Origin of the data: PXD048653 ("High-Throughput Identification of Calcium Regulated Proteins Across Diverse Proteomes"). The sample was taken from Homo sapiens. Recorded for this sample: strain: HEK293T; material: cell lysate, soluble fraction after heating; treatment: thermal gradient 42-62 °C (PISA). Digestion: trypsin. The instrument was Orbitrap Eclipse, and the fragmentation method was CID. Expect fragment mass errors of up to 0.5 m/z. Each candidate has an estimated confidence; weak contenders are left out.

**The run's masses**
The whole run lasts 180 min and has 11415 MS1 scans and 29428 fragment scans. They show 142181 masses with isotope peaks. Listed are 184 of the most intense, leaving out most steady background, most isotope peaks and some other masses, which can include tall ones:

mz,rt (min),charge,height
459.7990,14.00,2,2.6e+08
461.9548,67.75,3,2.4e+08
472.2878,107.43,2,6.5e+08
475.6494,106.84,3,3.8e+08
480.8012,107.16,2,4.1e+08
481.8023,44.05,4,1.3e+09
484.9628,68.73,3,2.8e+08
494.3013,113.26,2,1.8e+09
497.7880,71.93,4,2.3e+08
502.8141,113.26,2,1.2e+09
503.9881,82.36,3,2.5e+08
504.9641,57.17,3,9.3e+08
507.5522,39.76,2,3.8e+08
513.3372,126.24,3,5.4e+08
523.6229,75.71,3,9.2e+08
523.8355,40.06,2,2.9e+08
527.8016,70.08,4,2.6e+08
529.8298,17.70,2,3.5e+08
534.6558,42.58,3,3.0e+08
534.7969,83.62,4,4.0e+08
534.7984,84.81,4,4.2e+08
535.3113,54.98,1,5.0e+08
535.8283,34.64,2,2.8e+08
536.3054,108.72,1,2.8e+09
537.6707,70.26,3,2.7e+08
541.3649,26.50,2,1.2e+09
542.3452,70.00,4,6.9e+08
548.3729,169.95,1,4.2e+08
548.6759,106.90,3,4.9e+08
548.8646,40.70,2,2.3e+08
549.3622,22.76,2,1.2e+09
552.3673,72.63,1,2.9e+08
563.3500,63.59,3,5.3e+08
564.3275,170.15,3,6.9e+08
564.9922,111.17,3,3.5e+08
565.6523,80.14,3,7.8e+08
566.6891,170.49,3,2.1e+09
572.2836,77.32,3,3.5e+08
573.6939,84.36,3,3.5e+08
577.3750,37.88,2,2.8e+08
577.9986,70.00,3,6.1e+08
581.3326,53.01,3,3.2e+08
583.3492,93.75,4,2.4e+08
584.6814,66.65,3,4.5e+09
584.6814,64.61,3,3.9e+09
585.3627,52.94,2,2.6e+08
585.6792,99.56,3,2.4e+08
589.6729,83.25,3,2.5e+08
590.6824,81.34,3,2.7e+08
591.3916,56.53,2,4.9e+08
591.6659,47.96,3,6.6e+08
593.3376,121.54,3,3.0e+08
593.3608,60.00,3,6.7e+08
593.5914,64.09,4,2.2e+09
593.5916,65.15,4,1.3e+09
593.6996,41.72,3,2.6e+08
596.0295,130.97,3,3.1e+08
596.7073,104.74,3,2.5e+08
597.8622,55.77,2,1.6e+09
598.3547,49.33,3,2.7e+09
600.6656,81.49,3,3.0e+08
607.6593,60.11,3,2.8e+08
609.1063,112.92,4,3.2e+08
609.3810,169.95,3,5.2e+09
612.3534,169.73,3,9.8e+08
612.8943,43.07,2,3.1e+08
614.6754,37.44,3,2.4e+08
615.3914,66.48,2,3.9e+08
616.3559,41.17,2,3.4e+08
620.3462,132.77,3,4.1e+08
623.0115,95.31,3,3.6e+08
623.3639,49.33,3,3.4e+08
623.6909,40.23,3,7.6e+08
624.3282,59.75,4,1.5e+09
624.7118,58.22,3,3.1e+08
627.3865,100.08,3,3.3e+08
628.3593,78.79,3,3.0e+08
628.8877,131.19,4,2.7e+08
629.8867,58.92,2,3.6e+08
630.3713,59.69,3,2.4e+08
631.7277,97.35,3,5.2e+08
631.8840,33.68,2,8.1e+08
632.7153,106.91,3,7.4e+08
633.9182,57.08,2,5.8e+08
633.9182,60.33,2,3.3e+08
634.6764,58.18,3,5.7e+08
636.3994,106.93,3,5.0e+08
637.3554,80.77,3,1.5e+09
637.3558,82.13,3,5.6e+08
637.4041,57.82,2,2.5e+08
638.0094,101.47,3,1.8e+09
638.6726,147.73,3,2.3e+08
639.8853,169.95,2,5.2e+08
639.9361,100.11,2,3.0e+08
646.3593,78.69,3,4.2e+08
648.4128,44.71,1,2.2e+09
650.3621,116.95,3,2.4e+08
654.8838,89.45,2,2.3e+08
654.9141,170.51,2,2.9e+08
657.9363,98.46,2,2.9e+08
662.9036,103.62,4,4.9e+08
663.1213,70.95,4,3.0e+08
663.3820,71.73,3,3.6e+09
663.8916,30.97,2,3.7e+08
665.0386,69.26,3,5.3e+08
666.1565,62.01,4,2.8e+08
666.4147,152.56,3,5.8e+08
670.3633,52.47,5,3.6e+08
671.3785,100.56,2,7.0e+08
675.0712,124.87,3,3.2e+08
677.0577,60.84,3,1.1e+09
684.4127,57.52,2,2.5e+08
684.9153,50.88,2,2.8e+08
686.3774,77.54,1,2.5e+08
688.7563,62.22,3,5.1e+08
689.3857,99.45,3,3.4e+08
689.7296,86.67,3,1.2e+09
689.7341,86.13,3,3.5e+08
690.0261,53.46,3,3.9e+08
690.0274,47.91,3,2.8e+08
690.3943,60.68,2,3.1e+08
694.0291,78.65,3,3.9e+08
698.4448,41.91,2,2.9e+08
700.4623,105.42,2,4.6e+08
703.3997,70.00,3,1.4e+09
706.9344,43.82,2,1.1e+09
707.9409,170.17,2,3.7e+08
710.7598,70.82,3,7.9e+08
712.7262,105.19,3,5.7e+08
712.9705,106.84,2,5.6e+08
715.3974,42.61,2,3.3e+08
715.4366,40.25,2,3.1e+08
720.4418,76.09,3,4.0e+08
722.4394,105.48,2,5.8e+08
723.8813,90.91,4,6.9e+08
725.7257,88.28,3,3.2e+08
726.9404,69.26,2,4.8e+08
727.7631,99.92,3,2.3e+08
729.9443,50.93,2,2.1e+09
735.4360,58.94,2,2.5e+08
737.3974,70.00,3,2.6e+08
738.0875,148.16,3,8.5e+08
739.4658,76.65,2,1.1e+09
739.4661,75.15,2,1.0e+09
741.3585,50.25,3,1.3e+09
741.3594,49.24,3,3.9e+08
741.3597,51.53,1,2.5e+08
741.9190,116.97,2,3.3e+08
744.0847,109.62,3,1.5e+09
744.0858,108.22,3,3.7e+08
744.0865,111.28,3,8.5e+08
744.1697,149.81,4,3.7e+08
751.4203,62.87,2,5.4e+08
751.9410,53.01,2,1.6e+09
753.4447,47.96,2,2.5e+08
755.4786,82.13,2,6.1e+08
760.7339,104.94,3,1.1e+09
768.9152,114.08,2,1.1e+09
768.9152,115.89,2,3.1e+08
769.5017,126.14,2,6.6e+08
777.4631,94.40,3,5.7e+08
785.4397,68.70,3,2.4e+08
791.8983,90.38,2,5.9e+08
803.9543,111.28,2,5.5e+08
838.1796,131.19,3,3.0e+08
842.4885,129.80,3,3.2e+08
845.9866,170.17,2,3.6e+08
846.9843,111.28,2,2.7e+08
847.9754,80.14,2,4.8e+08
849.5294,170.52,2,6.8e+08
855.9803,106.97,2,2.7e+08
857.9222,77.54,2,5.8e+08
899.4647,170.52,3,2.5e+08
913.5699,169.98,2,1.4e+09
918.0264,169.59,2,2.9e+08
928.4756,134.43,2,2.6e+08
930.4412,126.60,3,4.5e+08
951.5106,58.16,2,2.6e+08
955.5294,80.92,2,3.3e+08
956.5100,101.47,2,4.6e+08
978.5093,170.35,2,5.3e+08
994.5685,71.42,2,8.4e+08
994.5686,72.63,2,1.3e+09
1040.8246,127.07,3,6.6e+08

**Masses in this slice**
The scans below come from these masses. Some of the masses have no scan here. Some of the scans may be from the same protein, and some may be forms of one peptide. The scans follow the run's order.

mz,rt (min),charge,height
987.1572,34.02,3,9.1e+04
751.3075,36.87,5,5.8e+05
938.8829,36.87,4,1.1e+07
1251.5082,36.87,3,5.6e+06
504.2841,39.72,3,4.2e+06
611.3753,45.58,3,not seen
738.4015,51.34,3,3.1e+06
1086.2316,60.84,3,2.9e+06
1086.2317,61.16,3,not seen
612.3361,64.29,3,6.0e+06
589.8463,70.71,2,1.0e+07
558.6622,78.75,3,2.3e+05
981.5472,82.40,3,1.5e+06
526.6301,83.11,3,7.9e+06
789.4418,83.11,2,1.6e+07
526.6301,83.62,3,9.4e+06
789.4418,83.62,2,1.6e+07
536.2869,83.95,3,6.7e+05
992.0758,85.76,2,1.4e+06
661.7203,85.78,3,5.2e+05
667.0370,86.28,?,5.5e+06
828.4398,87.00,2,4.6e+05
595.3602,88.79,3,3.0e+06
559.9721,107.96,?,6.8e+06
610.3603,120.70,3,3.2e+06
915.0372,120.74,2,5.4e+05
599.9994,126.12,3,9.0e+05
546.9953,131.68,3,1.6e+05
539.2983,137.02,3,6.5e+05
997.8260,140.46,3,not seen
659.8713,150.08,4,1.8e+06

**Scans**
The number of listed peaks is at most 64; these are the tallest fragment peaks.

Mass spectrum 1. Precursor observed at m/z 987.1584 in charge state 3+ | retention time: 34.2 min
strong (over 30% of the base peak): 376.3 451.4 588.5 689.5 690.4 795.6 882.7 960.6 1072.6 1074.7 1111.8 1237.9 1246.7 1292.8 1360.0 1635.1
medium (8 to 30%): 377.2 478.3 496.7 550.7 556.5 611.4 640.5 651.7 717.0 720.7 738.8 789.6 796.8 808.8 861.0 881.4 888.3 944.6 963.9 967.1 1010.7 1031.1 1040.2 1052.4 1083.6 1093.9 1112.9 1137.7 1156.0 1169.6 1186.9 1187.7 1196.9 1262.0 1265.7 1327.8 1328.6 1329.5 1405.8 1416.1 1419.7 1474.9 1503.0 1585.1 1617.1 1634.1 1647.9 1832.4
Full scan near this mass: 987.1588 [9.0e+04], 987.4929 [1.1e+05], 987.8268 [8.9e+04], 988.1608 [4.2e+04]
Call: (+304.21)-APN(+0.98)TPASGANGDGSMSQTQSGSTVK(+304.21) (high, 90%)
From: Protease 1 (P15636, Achromobacter lyticus), a common contaminant
Identified fragments: 451.4 [y1]; 882.7 [y6]; 376.3 [b1]; 1292.8 [y24 2+]; 689.5 [b4]; 795.6 [y5]; 1111.8 [y8 or b21 2+]; 588.5 [b3]; 1072.6 [b9]; 651.7 [y3]; 1052.4 [y19 2+]; 377.2 [b1 iso1]; 944.6 [b7 or y16 2+]; 556.5 [y8 2+]; 1186.9 [y22 2+ or b10]; 861.0 [b16 2+]; 1010.7 [y7]; 1196.9 [b23-H2O 2+]; 550.7 [y2]; 808.8 [b15-H2O 2+]

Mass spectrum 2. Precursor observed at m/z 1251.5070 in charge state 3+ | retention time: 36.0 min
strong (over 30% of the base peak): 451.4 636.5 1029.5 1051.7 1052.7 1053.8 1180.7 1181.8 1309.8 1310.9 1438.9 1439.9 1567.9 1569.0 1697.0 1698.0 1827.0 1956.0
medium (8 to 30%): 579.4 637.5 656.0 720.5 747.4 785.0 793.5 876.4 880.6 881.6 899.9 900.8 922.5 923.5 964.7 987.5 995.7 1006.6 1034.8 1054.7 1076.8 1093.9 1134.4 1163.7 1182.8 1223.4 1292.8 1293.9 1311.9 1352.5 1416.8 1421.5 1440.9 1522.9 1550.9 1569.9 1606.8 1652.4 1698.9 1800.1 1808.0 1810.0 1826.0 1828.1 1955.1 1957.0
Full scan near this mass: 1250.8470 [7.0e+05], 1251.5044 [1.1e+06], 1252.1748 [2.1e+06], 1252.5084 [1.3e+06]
Call: (+304.21)-TEEEEEEEEEEEEDDEEEEGDDEGQK(+304.21) (very high, 99%)
From: Apoptotic chromatin condensation inducer in the nucleus (ACIN1, Q9UKV3)
Identified fragments: 1052.7 [y7]; 1181.8 [y8]; 1567.9 [b10]; 1439.9 [y10]; 1438.9 [b9]; 1053.8 [y7 iso1]; 1698.0 [b11 iso1]; 1180.7 [b7]; 1309.8 [b8]; 1697.0 [b11]; 636.5 [y3 or a3]; 451.4 [y1]; 1051.7 [b6]; 1826.0 [b12]; 1440.9 [y10 iso1]; 1182.8 [y8 iso1]; 880.6 [y5]; 922.5 [b5]; 964.7 [y14 2+]; 1955.1 [b13]; 995.7 [y6]; 1293.9 [y9-NH3]; 793.5 [b4]; 1292.8 [y9-H2O or b8-NH3]; 923.5 [b5 iso1]; 1034.8 [y7-H2O]; 881.6 [y5 iso1]; 1808.0 [b12-H2O]; 1163.7 [y8-H2O or b7-NH3]; 579.4 [y2]

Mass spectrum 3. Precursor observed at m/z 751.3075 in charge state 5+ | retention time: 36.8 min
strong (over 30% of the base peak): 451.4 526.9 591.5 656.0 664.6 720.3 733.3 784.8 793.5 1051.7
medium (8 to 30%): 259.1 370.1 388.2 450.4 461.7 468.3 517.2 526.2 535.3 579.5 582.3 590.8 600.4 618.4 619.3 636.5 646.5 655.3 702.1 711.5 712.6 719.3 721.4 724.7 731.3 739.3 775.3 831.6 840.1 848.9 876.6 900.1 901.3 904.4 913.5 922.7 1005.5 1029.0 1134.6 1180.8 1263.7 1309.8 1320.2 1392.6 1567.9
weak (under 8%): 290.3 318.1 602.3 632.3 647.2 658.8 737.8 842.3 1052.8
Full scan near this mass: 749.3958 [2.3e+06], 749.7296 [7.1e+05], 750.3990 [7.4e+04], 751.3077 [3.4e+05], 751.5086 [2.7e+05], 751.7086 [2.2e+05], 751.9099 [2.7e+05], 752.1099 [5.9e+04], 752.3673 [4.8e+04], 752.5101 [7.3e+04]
The same neutral mass as scan 2, at another charge. The peaks in common include scan 2's b4, b5, b6, b7, b8, b10, y1 and y2.
Call: (+304.21)-TEEEEEEEEEEEEDDEEEEGDDEGQK(+304.21) (very high, 99%)
From: Apoptotic chromatin condensation inducer in the nucleus (ACIN1, Q9UKV3)
Identified fragments: 451.4 [y1]; 720.3 [b9 2+ or y10 2+]; 656.0 [y9 2+]; 591.5 [y8 2+]; 793.5 [b4]; 1051.7 [b6]; 664.6 [b3]; 784.8 [b10 2+ or y11 2+]; 922.7 [b5]; 1180.8 [b7]; 636.5 [y3]; 900.1 [y13 2+]; 535.3 [b2]; 646.5 [b3-H2O]; 579.5 [y2]; 1029.0 [y15 2+]; 1567.9 [b10]; 1309.8 [b8]; 290.3 [y2 2+]

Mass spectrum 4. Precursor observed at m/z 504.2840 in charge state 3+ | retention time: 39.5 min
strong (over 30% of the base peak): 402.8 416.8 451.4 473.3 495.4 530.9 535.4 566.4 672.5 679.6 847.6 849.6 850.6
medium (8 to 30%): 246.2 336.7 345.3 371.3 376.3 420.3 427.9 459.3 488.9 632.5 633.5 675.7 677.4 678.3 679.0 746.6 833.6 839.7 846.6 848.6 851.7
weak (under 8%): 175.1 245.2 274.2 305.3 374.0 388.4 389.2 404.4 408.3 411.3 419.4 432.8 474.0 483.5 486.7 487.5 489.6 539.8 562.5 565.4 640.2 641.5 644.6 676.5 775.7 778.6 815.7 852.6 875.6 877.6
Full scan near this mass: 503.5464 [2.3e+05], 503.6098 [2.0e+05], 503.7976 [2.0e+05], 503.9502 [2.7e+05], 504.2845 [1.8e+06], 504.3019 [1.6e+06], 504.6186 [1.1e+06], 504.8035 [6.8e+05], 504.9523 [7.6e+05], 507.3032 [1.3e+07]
Call: (+304.21)-VMHC(+57.02)LDK(+304.21) (very high, 99%)
From: Cullin-3 (CUL3, Q13618)
Identified fragments: 416.8 [b4 2+]; 566.4 [y2]; 679.6 [y3]; 672.5 [b3]; 530.9 [b6 2+]; 451.4 [y1]; 473.3 [b5 2+]; 535.4 [b2]; 336.7 [b3 2+]; 420.3 [y4 2+]; 839.7 [y4]; 488.9 [y5 2+]; 376.3 [a1]; 404.4 [b1]

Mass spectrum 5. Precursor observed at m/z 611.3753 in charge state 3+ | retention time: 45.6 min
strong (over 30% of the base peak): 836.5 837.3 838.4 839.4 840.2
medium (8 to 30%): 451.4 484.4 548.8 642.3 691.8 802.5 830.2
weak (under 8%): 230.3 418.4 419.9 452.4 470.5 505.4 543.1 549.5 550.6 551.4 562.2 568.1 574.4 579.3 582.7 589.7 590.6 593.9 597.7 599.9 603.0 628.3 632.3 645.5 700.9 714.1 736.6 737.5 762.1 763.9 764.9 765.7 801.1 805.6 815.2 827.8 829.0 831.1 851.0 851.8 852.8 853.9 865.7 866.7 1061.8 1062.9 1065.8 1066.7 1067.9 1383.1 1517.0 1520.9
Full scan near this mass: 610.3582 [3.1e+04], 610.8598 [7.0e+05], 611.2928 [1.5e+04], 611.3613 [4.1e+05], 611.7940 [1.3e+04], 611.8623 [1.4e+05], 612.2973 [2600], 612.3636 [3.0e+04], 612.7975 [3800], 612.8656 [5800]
Call: (+304.21)-TK(+304.21)EEWVK(+304.21) (very high, 98%)
From: Utrophin (UTRN, P46939)
Identified fragments: 451.4 [y1]; 691.8 [b6 2+]; 548.8 [b4 2+]; 642.3 [b5 2+]; 484.4 [b3 2+]; 550.6 [y2]; 736.6 [y3]; 419.9 [b2 2+]; 714.1 [y6 2+]; 737.5 [y3 iso1]; 865.7 [y4]; 452.4 [y1 iso1]; 551.4 [y2 iso1]

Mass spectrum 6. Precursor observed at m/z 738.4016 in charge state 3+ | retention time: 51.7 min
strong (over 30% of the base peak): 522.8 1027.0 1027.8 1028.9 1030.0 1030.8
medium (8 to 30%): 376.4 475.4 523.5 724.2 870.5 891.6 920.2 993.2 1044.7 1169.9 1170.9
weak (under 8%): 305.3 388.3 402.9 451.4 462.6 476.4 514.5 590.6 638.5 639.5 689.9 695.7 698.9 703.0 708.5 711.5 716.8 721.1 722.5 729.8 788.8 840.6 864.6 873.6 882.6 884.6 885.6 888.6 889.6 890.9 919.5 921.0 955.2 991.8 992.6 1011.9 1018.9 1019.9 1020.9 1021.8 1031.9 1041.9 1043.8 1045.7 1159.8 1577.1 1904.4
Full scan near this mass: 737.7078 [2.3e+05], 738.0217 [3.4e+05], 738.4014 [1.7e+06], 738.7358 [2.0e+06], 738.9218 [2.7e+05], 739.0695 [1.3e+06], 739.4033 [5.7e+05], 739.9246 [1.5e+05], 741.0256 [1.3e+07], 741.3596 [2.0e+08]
Call: (+304.21)-AVYTTTLDYNC(+57.02)RK(+304.21) (very high, 99%)
From: Refilin-B (RFLNB, Q8N5W9)
Identified fragments: 522.8 [y5 2+]; 1169.9 [b8]; 1170.9 [b8 iso1]; 724.2 [b10 2+]; 475.4 [b2]; 376.4 [b1]; 1044.7 [y5]; 638.5 [b3]; 451.4 [y1]; 919.5 [y12 2+]; 590.6 [y2-NH3]; 1159.8 [y6]; 1045.7 [y5 iso1]; 639.5 [b3 iso1]; 462.6 [b6-H2O 2+]; 840.6 [b5]; 864.6 [y4-NH3]; 476.4 [b2 iso1]

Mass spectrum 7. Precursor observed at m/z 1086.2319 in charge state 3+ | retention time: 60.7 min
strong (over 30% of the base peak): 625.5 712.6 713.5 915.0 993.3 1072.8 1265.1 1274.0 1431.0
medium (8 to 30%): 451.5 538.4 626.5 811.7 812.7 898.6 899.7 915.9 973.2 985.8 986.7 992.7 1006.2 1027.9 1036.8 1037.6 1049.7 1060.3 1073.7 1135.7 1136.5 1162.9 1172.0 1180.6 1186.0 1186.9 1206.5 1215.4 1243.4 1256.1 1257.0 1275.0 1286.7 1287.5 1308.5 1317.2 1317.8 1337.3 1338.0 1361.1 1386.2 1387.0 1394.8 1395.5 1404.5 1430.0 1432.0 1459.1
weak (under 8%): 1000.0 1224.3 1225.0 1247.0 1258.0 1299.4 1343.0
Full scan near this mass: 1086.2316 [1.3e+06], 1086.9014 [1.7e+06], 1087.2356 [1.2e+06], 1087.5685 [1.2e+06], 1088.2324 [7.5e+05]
Call: IEVQDTSGGTTALRPSASTQALSSSVSSSK(+304.21) (high, 90%)
From: DNA damage-binding protein 1 (DDB1, Q16531)
Identified fragments: 712.6 [y4]; 915.0 [y16 2+]; 713.5 [y4 iso1]; 625.5 [y3]; 1072.8 [y8]; 985.8 [y7]; 811.7 [y5]; 898.6 [y6]; 451.5 [y1]; 1073.7 [y8 iso1]; 538.4 [y2]; 1430.0 [b14]; 1186.0 [y21 2+ or y9]; 986.7 [y7 iso1]; 1027.9 [b21-H2O 2+]; 1036.8 [b21 2+]; 812.7 [y5 iso1]; 899.7 [y6 iso1]; 626.5 [y3 iso1]

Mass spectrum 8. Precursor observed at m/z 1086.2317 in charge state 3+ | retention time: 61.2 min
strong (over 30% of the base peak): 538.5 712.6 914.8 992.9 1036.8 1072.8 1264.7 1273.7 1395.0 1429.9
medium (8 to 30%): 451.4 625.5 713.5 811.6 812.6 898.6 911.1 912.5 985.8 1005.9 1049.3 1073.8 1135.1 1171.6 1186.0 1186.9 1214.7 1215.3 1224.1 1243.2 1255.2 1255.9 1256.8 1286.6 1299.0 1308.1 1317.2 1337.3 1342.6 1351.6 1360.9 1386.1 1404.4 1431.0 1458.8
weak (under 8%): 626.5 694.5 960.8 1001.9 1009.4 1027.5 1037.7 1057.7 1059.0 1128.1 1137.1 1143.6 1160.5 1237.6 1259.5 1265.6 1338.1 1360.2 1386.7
The same precursor as scan 7 and at about the same time. Shared peaks include that scan's y2, y3, y4, y5, y6, y7, y8 and y16 2+.
Call: IEVQDTSGGTTALRPSASTQALSSSVSSSK(+304.21) (very high, 99%)
From: DNA damage-binding protein 1 (DDB1, Q16531)
Identified fragments: 712.6 [y4]; 1429.9 [b14]; 914.8 [y16 2+]; 992.9 [y17 2+]; 1072.8 [y8]; 1036.8 [b21 2+]; 538.5 [y2]; 625.5 [y3]; 898.6 [y6]; 985.8 [y7]; 811.6 [y5]; 713.5 [y4 iso1]; 1286.6 [y24 2+]; 1431.0 [b14 iso1]; 1255.9 [b13-H2O]; 1186.0 [y21 2+ or y9]; 451.4 [y1]; 1049.3 [y18 2+]; 1073.8 [y8 iso1]; 1005.9 [y28 3+]; 812.6 [y5 iso1]; 1135.1 [y20 2+]; 626.5 [y3 iso1]; 1360.2 [b28 2+]; 1143.6 [b12-NH3]

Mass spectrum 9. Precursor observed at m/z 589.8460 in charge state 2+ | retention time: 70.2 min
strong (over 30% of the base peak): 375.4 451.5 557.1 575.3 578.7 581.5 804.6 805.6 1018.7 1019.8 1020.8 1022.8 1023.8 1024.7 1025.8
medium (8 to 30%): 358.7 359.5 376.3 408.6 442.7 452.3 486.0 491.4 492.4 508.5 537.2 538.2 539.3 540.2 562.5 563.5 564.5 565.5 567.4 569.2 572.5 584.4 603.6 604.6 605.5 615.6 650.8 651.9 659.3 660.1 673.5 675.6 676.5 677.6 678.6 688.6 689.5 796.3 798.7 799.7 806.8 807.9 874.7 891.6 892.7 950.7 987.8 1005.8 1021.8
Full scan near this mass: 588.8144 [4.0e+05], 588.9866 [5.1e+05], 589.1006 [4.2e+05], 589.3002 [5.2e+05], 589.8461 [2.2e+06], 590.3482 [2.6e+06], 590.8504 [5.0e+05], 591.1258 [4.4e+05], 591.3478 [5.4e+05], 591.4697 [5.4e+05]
Call: (+304.21)-WLAESIR (moderate, 75%); (+304.21)-WLAESLR (very low, 15%)
I/L variants: identical fragment masses.
From: Thiosulfate sulfurtransferase (TST, Q16762) (or a close relative)
Identified fragments (top candidate): 375.4 [y3]; 804.6 [b4]; 575.3 [y5]; 491.4 [b1]; 675.6 [b3]; 688.6 [y6]; 604.6 [b2]; 891.6 [b5]

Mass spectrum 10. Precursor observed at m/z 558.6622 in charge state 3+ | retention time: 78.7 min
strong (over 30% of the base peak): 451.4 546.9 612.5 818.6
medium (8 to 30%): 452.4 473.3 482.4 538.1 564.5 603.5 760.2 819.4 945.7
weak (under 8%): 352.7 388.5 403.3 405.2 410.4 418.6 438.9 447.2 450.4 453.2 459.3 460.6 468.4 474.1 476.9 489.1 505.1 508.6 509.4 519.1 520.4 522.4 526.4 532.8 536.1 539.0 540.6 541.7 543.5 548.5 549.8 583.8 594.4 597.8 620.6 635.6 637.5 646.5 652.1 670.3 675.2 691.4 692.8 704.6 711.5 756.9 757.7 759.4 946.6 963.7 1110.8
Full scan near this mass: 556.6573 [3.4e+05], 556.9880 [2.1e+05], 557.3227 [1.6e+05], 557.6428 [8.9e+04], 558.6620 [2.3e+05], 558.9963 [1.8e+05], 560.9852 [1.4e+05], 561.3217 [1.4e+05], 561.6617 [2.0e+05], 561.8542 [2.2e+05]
Call: (+304.21)-LSQADGSFLK(+304.21) (very high, 99%)
From: Utrophin (UTRN, P46939)
Identified fragments: 546.9 [b8-H2O 2+]; 451.4 [y1]; 612.5 [b9 2+]; 945.7 [b7-H2O]; 482.4 [b7 2+]; 473.3 [b7-H2O 2+]; 603.5 [b9-H2O 2+]; 564.5 [y2]; 452.4 [y1 iso1]; 963.7 [b7]; 711.5 [y3]; 946.6 [b7-H2O iso1]; 1110.8 [b8]; 704.6 [b4]

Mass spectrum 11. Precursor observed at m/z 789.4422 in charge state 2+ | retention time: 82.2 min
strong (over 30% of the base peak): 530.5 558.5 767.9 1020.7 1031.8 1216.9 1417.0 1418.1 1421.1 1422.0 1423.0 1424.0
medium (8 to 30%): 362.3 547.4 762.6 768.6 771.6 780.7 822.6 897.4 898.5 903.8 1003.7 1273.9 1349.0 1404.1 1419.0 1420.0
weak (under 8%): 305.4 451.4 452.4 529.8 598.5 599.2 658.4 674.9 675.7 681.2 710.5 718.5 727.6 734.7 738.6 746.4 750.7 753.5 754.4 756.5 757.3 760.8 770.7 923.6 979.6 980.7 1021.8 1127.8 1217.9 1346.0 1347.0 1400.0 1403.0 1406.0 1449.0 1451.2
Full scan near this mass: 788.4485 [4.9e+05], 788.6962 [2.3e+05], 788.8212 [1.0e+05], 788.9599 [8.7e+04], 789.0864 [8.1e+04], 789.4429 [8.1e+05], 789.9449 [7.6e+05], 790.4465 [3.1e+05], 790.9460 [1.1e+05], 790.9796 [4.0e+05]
Call: (+304.21)-GPVPTFQPFQR (very high, 99%)
From: Negative elongation factor E (NELFE, P18615)
Identified fragments: 1020.7 [y8]; 558.5 [b3]; 1216.9 [y10]; 530.5 [a3]; 1031.8 [b7]; 362.3 [b1]; 547.4 [y4]; 1404.1 [b10]; 780.7 [precursor-H2O 2+]; 903.8 [b6]; 1003.7 [y8-NH3 or a7]; 822.6 [y6]; 1217.9 [y10 iso1]; 1021.8 [y8 iso1]; 756.5 [b5]; 923.6 [y7]; 738.6 [b5-H2O]; 658.4 [y5-NH3]

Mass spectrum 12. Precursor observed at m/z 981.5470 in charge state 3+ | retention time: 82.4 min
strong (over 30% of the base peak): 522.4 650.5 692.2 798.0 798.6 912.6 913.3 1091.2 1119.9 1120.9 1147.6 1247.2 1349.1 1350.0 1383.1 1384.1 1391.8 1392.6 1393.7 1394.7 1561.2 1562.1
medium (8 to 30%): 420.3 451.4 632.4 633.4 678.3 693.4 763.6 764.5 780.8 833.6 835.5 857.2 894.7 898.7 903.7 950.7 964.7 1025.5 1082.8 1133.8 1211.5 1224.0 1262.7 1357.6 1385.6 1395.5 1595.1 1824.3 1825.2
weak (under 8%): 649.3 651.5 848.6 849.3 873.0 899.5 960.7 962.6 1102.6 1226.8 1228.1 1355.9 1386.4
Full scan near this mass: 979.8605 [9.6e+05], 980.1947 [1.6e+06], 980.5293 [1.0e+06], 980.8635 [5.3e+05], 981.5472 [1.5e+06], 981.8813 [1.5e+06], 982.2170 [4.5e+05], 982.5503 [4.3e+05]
Call: (+304.21)-DLC(+57.02)SGLK(+304.21)PDTQPQMIQAK(+304.21) (very high, 99%)
From: Ribonuclease P protein subunit p29 (POP4, O95707)
Identified fragments: 1119.9 [y7]; 692.2 [b7 2+]; 912.6 [b11 2+]; 1561.2 [y11]; 798.0 [b9 2+]; 1147.6 [b15 2+]; 1562.1 [y11 iso1]; 1383.1 [b7]; 1384.1 [b7 iso1]; 650.5 [y3]; 1349.1 [y9]; 522.4 [y2]; 1350.0 [y9 iso1]; 1120.9 [y7 iso1]; 451.4 [y1]; 763.6 [y4]; 950.7 [b6]; 1262.7 [y17 2+]; 1025.5 [b13 2+]; 1211.5 [b16 2+]; 420.3 [b1]; 1825.2 [b11 iso1]; 894.7 [y5]; 780.8 [b4 or y11 2+]; 903.7 [b11-H2O 2+]; 633.4 [y3-NH3]; 1824.3 [b11]; 764.5 [y4 iso1]; 1595.1 [b9]; 632.4 [y3-H2O]; 651.5 [y3 iso1]; 1102.6 [y7-NH3]; 848.6 [b10 2+]

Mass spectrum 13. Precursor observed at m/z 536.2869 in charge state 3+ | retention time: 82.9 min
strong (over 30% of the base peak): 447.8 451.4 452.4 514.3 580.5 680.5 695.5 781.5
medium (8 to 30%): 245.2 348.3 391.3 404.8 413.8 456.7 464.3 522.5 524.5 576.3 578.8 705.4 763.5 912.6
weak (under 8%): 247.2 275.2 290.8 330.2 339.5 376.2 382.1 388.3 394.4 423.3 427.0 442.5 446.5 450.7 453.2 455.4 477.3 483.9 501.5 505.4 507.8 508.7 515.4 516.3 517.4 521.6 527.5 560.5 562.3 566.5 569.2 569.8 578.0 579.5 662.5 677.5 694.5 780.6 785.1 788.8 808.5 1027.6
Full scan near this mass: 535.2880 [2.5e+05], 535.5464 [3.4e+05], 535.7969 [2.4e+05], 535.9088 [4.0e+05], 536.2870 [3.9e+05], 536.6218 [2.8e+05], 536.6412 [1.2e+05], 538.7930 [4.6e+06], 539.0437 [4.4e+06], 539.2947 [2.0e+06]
Call: (+304.21)-FPMTMDEK(+304.21) (very high, 99%)
From: Cullin-3 (CUL3, Q13618)
Identified fragments: 451.4 [y1]; 514.3 [b6 2+]; 781.5 [b4]; 580.5 [y2]; 695.5 [y3]; 447.8 [b5-H2O 2+]; 680.5 [b3]; 464.3 [y5 2+]; 912.6 [b5]; 763.5 [b4-H2O]; 413.8 [y4 2+]; 404.8 [y4-H2O 2+]; 391.3 [b4 2+]; 348.3 [y3 2+]; 456.7 [b5 2+]; 662.5 [b3-H2O]; 677.5 [y3-H2O]; 290.8 [y2 2+]; 1027.6 [b6]; 808.5 [y4-H2O]

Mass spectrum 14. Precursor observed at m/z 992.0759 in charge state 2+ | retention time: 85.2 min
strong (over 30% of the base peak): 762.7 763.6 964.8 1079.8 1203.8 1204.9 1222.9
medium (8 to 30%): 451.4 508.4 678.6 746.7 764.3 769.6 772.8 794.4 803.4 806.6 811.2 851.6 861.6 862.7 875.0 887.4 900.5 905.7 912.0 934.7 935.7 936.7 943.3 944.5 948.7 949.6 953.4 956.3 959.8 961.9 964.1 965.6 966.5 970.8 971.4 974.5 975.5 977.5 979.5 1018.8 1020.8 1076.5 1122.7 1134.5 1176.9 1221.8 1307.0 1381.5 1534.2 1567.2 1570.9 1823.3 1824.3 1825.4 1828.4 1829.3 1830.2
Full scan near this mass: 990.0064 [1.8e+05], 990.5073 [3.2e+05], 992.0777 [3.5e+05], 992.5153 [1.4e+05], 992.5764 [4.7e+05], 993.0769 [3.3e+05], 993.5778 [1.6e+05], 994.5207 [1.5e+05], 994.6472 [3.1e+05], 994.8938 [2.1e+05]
Call: (+304.21)-IMQQETSVPTLK(+304.21) (very high, 99%)
From: FMR1-interacting protein NUFIP2 (NUFIP2, Q7Z417)
Identified fragments: 762.7 [y4]; 1204.9 [b8-NH3]; 1203.8 [b8-H2O]; 1221.8 [b8]; 451.4 [y1]; 934.7 [b5]; 948.7 [y6]; 1307.0 [y9]; 861.6 [y5]; 1122.7 [b7]; 1018.8 [b6-NH3]; 949.6 [y6 iso1]; 935.7 [b5 iso1]

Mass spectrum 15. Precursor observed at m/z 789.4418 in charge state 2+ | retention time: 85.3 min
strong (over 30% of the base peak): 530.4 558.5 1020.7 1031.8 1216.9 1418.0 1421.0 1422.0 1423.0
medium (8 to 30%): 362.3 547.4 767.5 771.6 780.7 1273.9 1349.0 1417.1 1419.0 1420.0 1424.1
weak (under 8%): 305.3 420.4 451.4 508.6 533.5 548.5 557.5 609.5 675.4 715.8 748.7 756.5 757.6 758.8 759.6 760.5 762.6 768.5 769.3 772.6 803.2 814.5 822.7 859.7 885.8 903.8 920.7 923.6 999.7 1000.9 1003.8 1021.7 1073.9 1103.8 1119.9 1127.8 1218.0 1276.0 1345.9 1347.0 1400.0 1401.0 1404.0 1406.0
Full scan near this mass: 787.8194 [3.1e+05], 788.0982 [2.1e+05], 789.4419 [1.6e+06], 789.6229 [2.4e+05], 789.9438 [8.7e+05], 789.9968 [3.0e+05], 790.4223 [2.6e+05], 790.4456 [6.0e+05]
Same precursor as scan 11, but 3 min later. The peaks in common include scan 11's b6, b7, b10, y4, y6, y7, y8 and y10.
Call: (+304.21)-GPVPTFQPFQR (very high, 99%)
From: Negative elongation factor E (NELFE, P18615)
Identified fragments: 1020.7 [y8]; 558.5 [b3]; 1216.9 [y10]; 530.4 [a3]; 1031.8 [b7]; 547.4 [y4]; 362.3 [b1]; 780.7 [precursor-H2O 2+]; 1021.7 [y8 iso1]; 903.8 [b6]; 675.4 [y5]; 1404.0 [b10]; 756.5 [b5]; 822.7 [y6]; 1218.0 [y10 iso1]; 885.8 [b6-H2O]; 548.5 [y4 iso1]; 1119.9 [y9]; 923.6 [y7]; 1276.0 [b9]

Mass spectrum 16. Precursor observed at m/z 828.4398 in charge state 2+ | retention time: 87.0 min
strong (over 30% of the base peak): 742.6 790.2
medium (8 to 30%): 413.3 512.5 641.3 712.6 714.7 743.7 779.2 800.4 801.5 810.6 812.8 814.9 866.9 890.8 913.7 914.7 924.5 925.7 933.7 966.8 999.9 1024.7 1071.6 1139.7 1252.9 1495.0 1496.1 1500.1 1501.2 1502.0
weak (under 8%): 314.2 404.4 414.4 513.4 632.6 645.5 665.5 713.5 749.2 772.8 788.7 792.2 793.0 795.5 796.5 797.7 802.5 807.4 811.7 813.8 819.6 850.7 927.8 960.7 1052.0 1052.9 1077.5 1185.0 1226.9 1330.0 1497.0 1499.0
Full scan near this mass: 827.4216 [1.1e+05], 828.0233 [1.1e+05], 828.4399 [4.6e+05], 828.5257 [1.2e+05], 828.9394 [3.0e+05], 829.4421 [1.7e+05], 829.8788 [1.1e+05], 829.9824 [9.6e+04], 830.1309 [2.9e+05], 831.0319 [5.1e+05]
Call: (+304.21)-VLDASWYSPGTR (high, 90%)
From: Thiosulfate sulfurtransferase (TST, Q16762)
Identified fragments: 413.3 [y4-NH3]; 1024.7 [y9]; 1252.9 [y11]; 1139.7 [y10 or b7]; 632.6 [b3]; 404.4 [b1]; 819.6 [precursor-H2O 2+]; 772.8 [b5-H2O]; 1226.9 [b8]; 414.4 [y4-NH3 iso1]

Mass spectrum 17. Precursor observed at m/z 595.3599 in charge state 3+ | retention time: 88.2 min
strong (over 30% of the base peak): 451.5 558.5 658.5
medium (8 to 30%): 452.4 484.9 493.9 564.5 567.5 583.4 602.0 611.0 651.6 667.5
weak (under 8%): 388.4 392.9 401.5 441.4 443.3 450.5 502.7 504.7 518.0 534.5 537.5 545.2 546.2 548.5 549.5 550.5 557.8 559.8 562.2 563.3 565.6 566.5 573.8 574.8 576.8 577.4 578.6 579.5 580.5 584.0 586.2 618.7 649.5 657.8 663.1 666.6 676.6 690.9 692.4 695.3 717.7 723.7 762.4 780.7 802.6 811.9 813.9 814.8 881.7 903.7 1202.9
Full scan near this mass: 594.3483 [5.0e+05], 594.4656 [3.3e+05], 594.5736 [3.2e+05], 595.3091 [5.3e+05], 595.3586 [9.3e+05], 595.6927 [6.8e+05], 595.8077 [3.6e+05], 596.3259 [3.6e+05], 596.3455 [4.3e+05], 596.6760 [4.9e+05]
Call: (+304.21)-PSISITTESLK(+304.21) (very high, 99%)
From: Apoptotic chromatin condensation inducer in the nucleus (ACIN1, Q9UKV3)
Identified fragments: 451.5 [y1]; 658.5 [b10-H2O 2+]; 558.5 [b8-H2O 2+]; 493.9 [b7-H2O 2+]; 564.5 [y2]; 651.6 [y3]; 667.5 [b10 2+]; 602.0 [b9-H2O 2+]; 611.0 [b9 2+]; 567.5 [b8 2+]; 802.6 [b5]; 548.5 [y7 2+]; 903.7 [b6]; 780.7 [y4]; 565.6 [y2 iso1]; 441.4 [y5 2+]; 881.7 [y5]

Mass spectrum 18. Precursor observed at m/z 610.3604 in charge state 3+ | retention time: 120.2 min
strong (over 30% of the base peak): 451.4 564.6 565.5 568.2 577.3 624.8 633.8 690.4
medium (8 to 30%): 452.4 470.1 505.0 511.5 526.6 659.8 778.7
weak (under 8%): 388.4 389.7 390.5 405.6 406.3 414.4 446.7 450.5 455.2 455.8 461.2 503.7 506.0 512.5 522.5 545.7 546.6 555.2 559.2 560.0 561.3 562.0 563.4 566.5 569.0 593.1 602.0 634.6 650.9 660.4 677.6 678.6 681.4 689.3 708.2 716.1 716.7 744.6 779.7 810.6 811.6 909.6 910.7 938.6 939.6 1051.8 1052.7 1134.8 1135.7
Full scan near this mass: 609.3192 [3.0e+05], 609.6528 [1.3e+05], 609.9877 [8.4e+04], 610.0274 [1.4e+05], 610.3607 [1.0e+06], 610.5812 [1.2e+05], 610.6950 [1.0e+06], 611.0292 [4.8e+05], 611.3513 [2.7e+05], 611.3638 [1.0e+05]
Call: (+304.21)-W(+3.99)EDAQITLLK(+304.21) (high, 85%); other (very low, 15%)
From: Sorting nexin-2 (SNX2, O60749)
Identified fragments: 624.8 [b8-H2O 2+]; 451.4 [y1]; 564.6 [y2]; 568.2 [b7-H2O 2+]; 577.3 [b7 2+]; 565.5 [y2 iso1]; 633.8 [b8 2+]; 452.4 [y1 iso1]; 526.6 [b6 2+]; 470.1 [b5 2+]; 778.7 [y4]; 677.6 [y3]; 938.6 [b5]; 939.6 [b5 iso1]; 678.6 [y3 iso1]; 810.6 [b4]; 1051.8 [b6]; 811.6 [b4 iso1]; 1052.7 [b6 iso1]

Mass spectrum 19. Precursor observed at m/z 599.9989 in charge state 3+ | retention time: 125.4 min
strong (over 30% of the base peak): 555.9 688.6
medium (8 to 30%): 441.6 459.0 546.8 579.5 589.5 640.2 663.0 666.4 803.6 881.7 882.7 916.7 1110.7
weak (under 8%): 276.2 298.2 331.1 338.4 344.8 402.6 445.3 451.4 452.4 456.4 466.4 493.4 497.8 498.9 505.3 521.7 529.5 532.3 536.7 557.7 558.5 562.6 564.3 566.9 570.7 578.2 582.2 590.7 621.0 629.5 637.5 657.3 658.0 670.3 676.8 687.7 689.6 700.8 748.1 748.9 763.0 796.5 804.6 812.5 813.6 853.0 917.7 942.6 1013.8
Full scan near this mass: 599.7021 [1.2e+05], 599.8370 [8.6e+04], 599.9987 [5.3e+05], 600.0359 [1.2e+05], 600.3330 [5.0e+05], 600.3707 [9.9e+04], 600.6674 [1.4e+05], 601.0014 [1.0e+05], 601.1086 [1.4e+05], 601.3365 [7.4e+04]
Call: (+304.21)-GVAGVPAEFSIW(+3.99)TR (high, 85%); other (very low, 15%)
From: Filamin-C (FLNC, Q14315)
Identified fragments: 555.9 [y9 2+]; 688.6 [b5]; 589.5 [b4]; 1110.7 [y9]; 803.6 [b13-H2O 2+]; 666.4 [y5]; 579.5 [y4]; 813.6 [y6]; 466.4 [y3]; 566.9 [b9 2+]; 493.4 [b8 2+]; 590.7 [b4 iso1]; 942.6 [y7]; 1013.8 [y8]; 689.6 [b5 iso1]

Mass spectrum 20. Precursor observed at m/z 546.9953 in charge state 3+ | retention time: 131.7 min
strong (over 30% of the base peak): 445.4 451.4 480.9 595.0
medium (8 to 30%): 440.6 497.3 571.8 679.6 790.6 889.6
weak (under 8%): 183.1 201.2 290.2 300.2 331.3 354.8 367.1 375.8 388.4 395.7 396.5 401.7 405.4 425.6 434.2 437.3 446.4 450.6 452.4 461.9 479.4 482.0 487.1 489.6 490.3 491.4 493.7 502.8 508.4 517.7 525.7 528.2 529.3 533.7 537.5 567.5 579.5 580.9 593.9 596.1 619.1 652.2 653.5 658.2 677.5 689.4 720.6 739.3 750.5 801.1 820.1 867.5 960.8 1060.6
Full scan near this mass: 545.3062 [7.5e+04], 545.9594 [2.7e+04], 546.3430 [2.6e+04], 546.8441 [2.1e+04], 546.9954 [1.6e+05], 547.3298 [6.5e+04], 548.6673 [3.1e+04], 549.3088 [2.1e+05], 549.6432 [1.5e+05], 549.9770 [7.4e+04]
Call: (+304.21)-WDAIVAEVK(+304.21) (very high, 99%)
From: Utrophin (UTRN, P46939)
Identified fragments: 451.4 [y1]; 595.0 [b8 2+]; 480.9 [b6 2+]; 445.4 [b5 2+]; 790.6 [b4]; 889.6 [b5]; 679.6 [y3]; 425.6 [y5 2+]; 452.4 [y1 iso1]; 750.5 [y4]; 677.5 [b3]; 960.8 [b6]

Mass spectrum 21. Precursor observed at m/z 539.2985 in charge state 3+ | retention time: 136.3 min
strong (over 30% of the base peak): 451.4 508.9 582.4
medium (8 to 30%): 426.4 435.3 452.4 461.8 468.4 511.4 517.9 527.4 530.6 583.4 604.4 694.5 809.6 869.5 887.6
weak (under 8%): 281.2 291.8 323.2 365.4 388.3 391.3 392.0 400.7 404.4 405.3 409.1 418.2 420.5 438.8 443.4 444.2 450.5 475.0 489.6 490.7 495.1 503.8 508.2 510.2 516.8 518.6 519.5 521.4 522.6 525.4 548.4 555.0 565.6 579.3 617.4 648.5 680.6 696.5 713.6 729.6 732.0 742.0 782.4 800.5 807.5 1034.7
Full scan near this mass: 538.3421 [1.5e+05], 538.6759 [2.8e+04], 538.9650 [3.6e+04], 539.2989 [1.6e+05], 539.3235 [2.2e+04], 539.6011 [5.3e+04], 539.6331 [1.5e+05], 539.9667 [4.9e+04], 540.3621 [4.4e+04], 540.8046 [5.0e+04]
Call: (+304.21)-GGFFSSFMK(+304.21) (very high, 99%)
From: Tyrosine-protein kinase ABL2 (ABL2, P42684)
Identified fragments: 508.9 [b7-H2O 2+]; 582.4 [y2]; 451.4 [y1]; 517.9 [b7 2+]; 869.5 [b6-H2O]; 435.3 [b6-H2O 2+]; 887.6 [b6]; 1034.7 [b7]; 729.6 [y3]; 800.5 [b5]; 713.6 [b4]

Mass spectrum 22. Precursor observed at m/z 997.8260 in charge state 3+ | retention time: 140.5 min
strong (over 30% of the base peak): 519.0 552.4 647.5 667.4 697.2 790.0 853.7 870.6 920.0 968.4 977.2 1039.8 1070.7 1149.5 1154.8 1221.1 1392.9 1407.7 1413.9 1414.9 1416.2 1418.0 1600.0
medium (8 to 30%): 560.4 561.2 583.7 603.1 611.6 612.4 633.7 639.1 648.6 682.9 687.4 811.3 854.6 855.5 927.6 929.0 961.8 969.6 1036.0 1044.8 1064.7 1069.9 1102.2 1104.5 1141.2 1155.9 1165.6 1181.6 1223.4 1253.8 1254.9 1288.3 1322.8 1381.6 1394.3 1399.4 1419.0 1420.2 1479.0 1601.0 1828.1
Call: (+304.21)-LGTYMGHTGAVWC(+57.02)VDADWDTK(+304.21) (very high, 99%)
From: Eukaryotic translation initiation factor 3 subunit I (EIF3I, Q13347)
Identified fragments: 853.7 [y4]; 647.5 [b10 2+]; 1600.0 [y10]; 552.4 [y2]; 697.2 [b11 2+]; 870.6 [b5]; 968.4 [y5 or b15-H2O 2+]; 1039.8 [y6]; 1154.8 [y7]; 977.2 [b15 2+]; 790.0 [b12 2+]; 1413.9 [y9]; 1392.9 [b11]; 667.4 [y3]; 854.6 [y4 iso1]; 1155.9 [y7 iso1]; 1064.7 [b7]; 927.6 [b6]; 1601.0 [y10 iso1]; 583.7 [b8 2+]; 1165.6 [b8]; 1253.8 [y8]

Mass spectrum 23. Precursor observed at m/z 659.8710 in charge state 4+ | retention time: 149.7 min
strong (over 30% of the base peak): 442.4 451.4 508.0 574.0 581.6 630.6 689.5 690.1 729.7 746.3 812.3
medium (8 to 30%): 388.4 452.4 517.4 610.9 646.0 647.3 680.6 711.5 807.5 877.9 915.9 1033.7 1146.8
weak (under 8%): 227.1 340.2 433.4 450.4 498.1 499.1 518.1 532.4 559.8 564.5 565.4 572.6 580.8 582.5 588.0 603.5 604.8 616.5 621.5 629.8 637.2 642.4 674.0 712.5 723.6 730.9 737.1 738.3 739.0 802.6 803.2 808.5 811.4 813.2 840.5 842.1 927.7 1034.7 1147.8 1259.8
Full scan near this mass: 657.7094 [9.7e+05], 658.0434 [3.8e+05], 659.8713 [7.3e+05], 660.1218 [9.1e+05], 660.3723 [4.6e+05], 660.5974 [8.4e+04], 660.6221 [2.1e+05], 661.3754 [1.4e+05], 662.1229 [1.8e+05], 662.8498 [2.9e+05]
Call: (+304.21)-NLDC(+57.02)PELISEFMK(+304.21)K(+304.21) (very high, 99%)
From: Chromobox protein homolog 5 (CBX5, P45973)
Identified fragments: 630.6 [b8 2+]; 581.6 [y4 2+]; 729.7 [b10-H2O 2+]; 574.0 [b7 2+]; 689.5 [y6 2+]; 508.0 [y3 2+]; 451.4 [y1]; 442.4 [y2 2+]; 812.3 [b11 2+]; 746.3 [y7 2+]; 646.0 [y5 2+]; 807.5 [b4]; 610.9 [y10 3+]; 877.9 [b12 2+]; 517.4 [b6 2+]; 1146.8 [b7]; 1033.7 [b6]; 915.9 [y10 2+]; 452.4 [y1 iso1]; 808.5 [b4 iso1]; 1034.7 [b6 iso1]; 802.6 [y8 2+]; 1259.8 [b8]; 1147.8 [b7 iso1]; 674.0 [b9 2+]; 433.4 [y1-H2O]; 621.5 [b8-H2O 2+]; 532.4 [b2]

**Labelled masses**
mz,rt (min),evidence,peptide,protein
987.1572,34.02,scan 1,(+304.21)-APN(+0.98)TPASGANGDGSMSQTQSGSTVK(+304.21),"Protease 1 (P15636) of Achromobacter lyticus, a contaminant"
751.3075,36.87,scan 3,(+304.21)-TEEEEEEEEEEEEDDEEEEGDDEGQK(+304.21),ACIN1
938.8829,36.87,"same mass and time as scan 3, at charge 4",(+304.21)-TEEEEEEEEEEEEDDEEEEGDDEGQK(+304.21),ACIN1
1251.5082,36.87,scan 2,(+304.21)-TEEEEEEEEEEEEDDEEEEGDDEGQK(+304.21),ACIN1
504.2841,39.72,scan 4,(+304.21)-VMHC(+57.02)LDK(+304.21),CUL3
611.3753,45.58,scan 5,(+304.21)-TK(+304.21)EEWVK(+304.21),UTRN
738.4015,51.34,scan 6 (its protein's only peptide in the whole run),(+304.21)-AVYTTTLDYNC(+57.02)RK(+304.21),RFLNB (rests on one peptide)
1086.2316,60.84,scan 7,IEVQDTSGGTTALRPSASTQALSSSVSSSK(+304.21),DDB1
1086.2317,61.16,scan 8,IEVQDTSGGTTALRPSASTQALSSSVSSSK(+304.21),DDB1
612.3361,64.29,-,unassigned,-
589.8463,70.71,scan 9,(+304.21)-WLAESIR (I or L uncertain),TST (or a close relative)
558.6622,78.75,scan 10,(+304.21)-LSQADGSFLK(+304.21),UTRN
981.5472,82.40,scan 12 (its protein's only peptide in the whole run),(+304.21)-DLC(+57.02)SGLK(+304.21)PDTQPQMIQAK(+304.21),POP4 (rests on one peptide)
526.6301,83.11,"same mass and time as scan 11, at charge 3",(+304.21)-GPVPTFQPFQR,NELFE
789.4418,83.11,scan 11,(+304.21)-GPVPTFQPFQR,NELFE
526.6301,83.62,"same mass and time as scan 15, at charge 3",(+304.21)-GPVPTFQPFQR,NELFE
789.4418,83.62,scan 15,(+304.21)-GPVPTFQPFQR,NELFE
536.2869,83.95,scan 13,(+304.21)-FPMTMDEK(+304.21),CUL3
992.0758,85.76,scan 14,(+304.21)-IMQQETSVPTLK(+304.21),NUFIP2
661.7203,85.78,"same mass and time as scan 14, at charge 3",(+304.21)-IMQQETSVPTLK(+304.21),NUFIP2
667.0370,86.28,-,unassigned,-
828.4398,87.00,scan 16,(+304.21)-VLDASWYSPGTR,TST
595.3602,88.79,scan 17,(+304.21)-PSISITTESLK(+304.21),ACIN1
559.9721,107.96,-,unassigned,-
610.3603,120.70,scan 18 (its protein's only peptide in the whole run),(+304.21)-W(+3.99)EDAQITLLK(+304.21),SNX2 (rests on one peptide)
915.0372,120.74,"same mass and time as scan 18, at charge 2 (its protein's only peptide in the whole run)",(+304.21)-W(+3.99)EDAQITLLK(+304.21),SNX2 (rests on one peptide)
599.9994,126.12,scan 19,(+304.21)-GVAGVPAEFSIW(+3.99)TR,FLNC
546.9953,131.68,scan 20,(+304.21)-WDAIVAEVK(+304.21),UTRN
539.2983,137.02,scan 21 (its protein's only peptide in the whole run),(+304.21)-GGFFSSFMK(+304.21),ABL2 (rests on one peptide)
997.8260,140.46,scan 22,(+304.21)-LGTYMGHTGAVWC(+57.02)VDADWDTK(+304.21),EIF3I
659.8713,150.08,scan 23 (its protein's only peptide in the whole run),(+304.21)-NLDC(+57.02)PELISEFMK(+304.21)K(+304.21),CBX5 (rests on one peptide)

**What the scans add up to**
- Scans 2, 3 and 17: 2 peptides of Apoptotic chromatin condensation inducer in the nucleus (ACIN1, Q9UKV3). These scans cover residues 269-294 and 862-872 of its 1341 residues.
- Scans 4 and 13: 2 peptides of Cullin-3 (CUL3, Q13618). These scans cover residues 21-28 and 248-254 of its 768 residues.
- Scans 5, 10 and 20: 3 peptides of Utrophin (UTRN, P46939). These scans cover residues 816-822, 2046-2055 and 2065-2073 of its 3433 residues.
- Scans 9 and 16: 2 peptides of Thiosulfate sulfurtransferase (TST, Q16762). These scans cover residues 15-21 and 31-42 of its 297 residues. 1 of the peptides could also come from a close relative.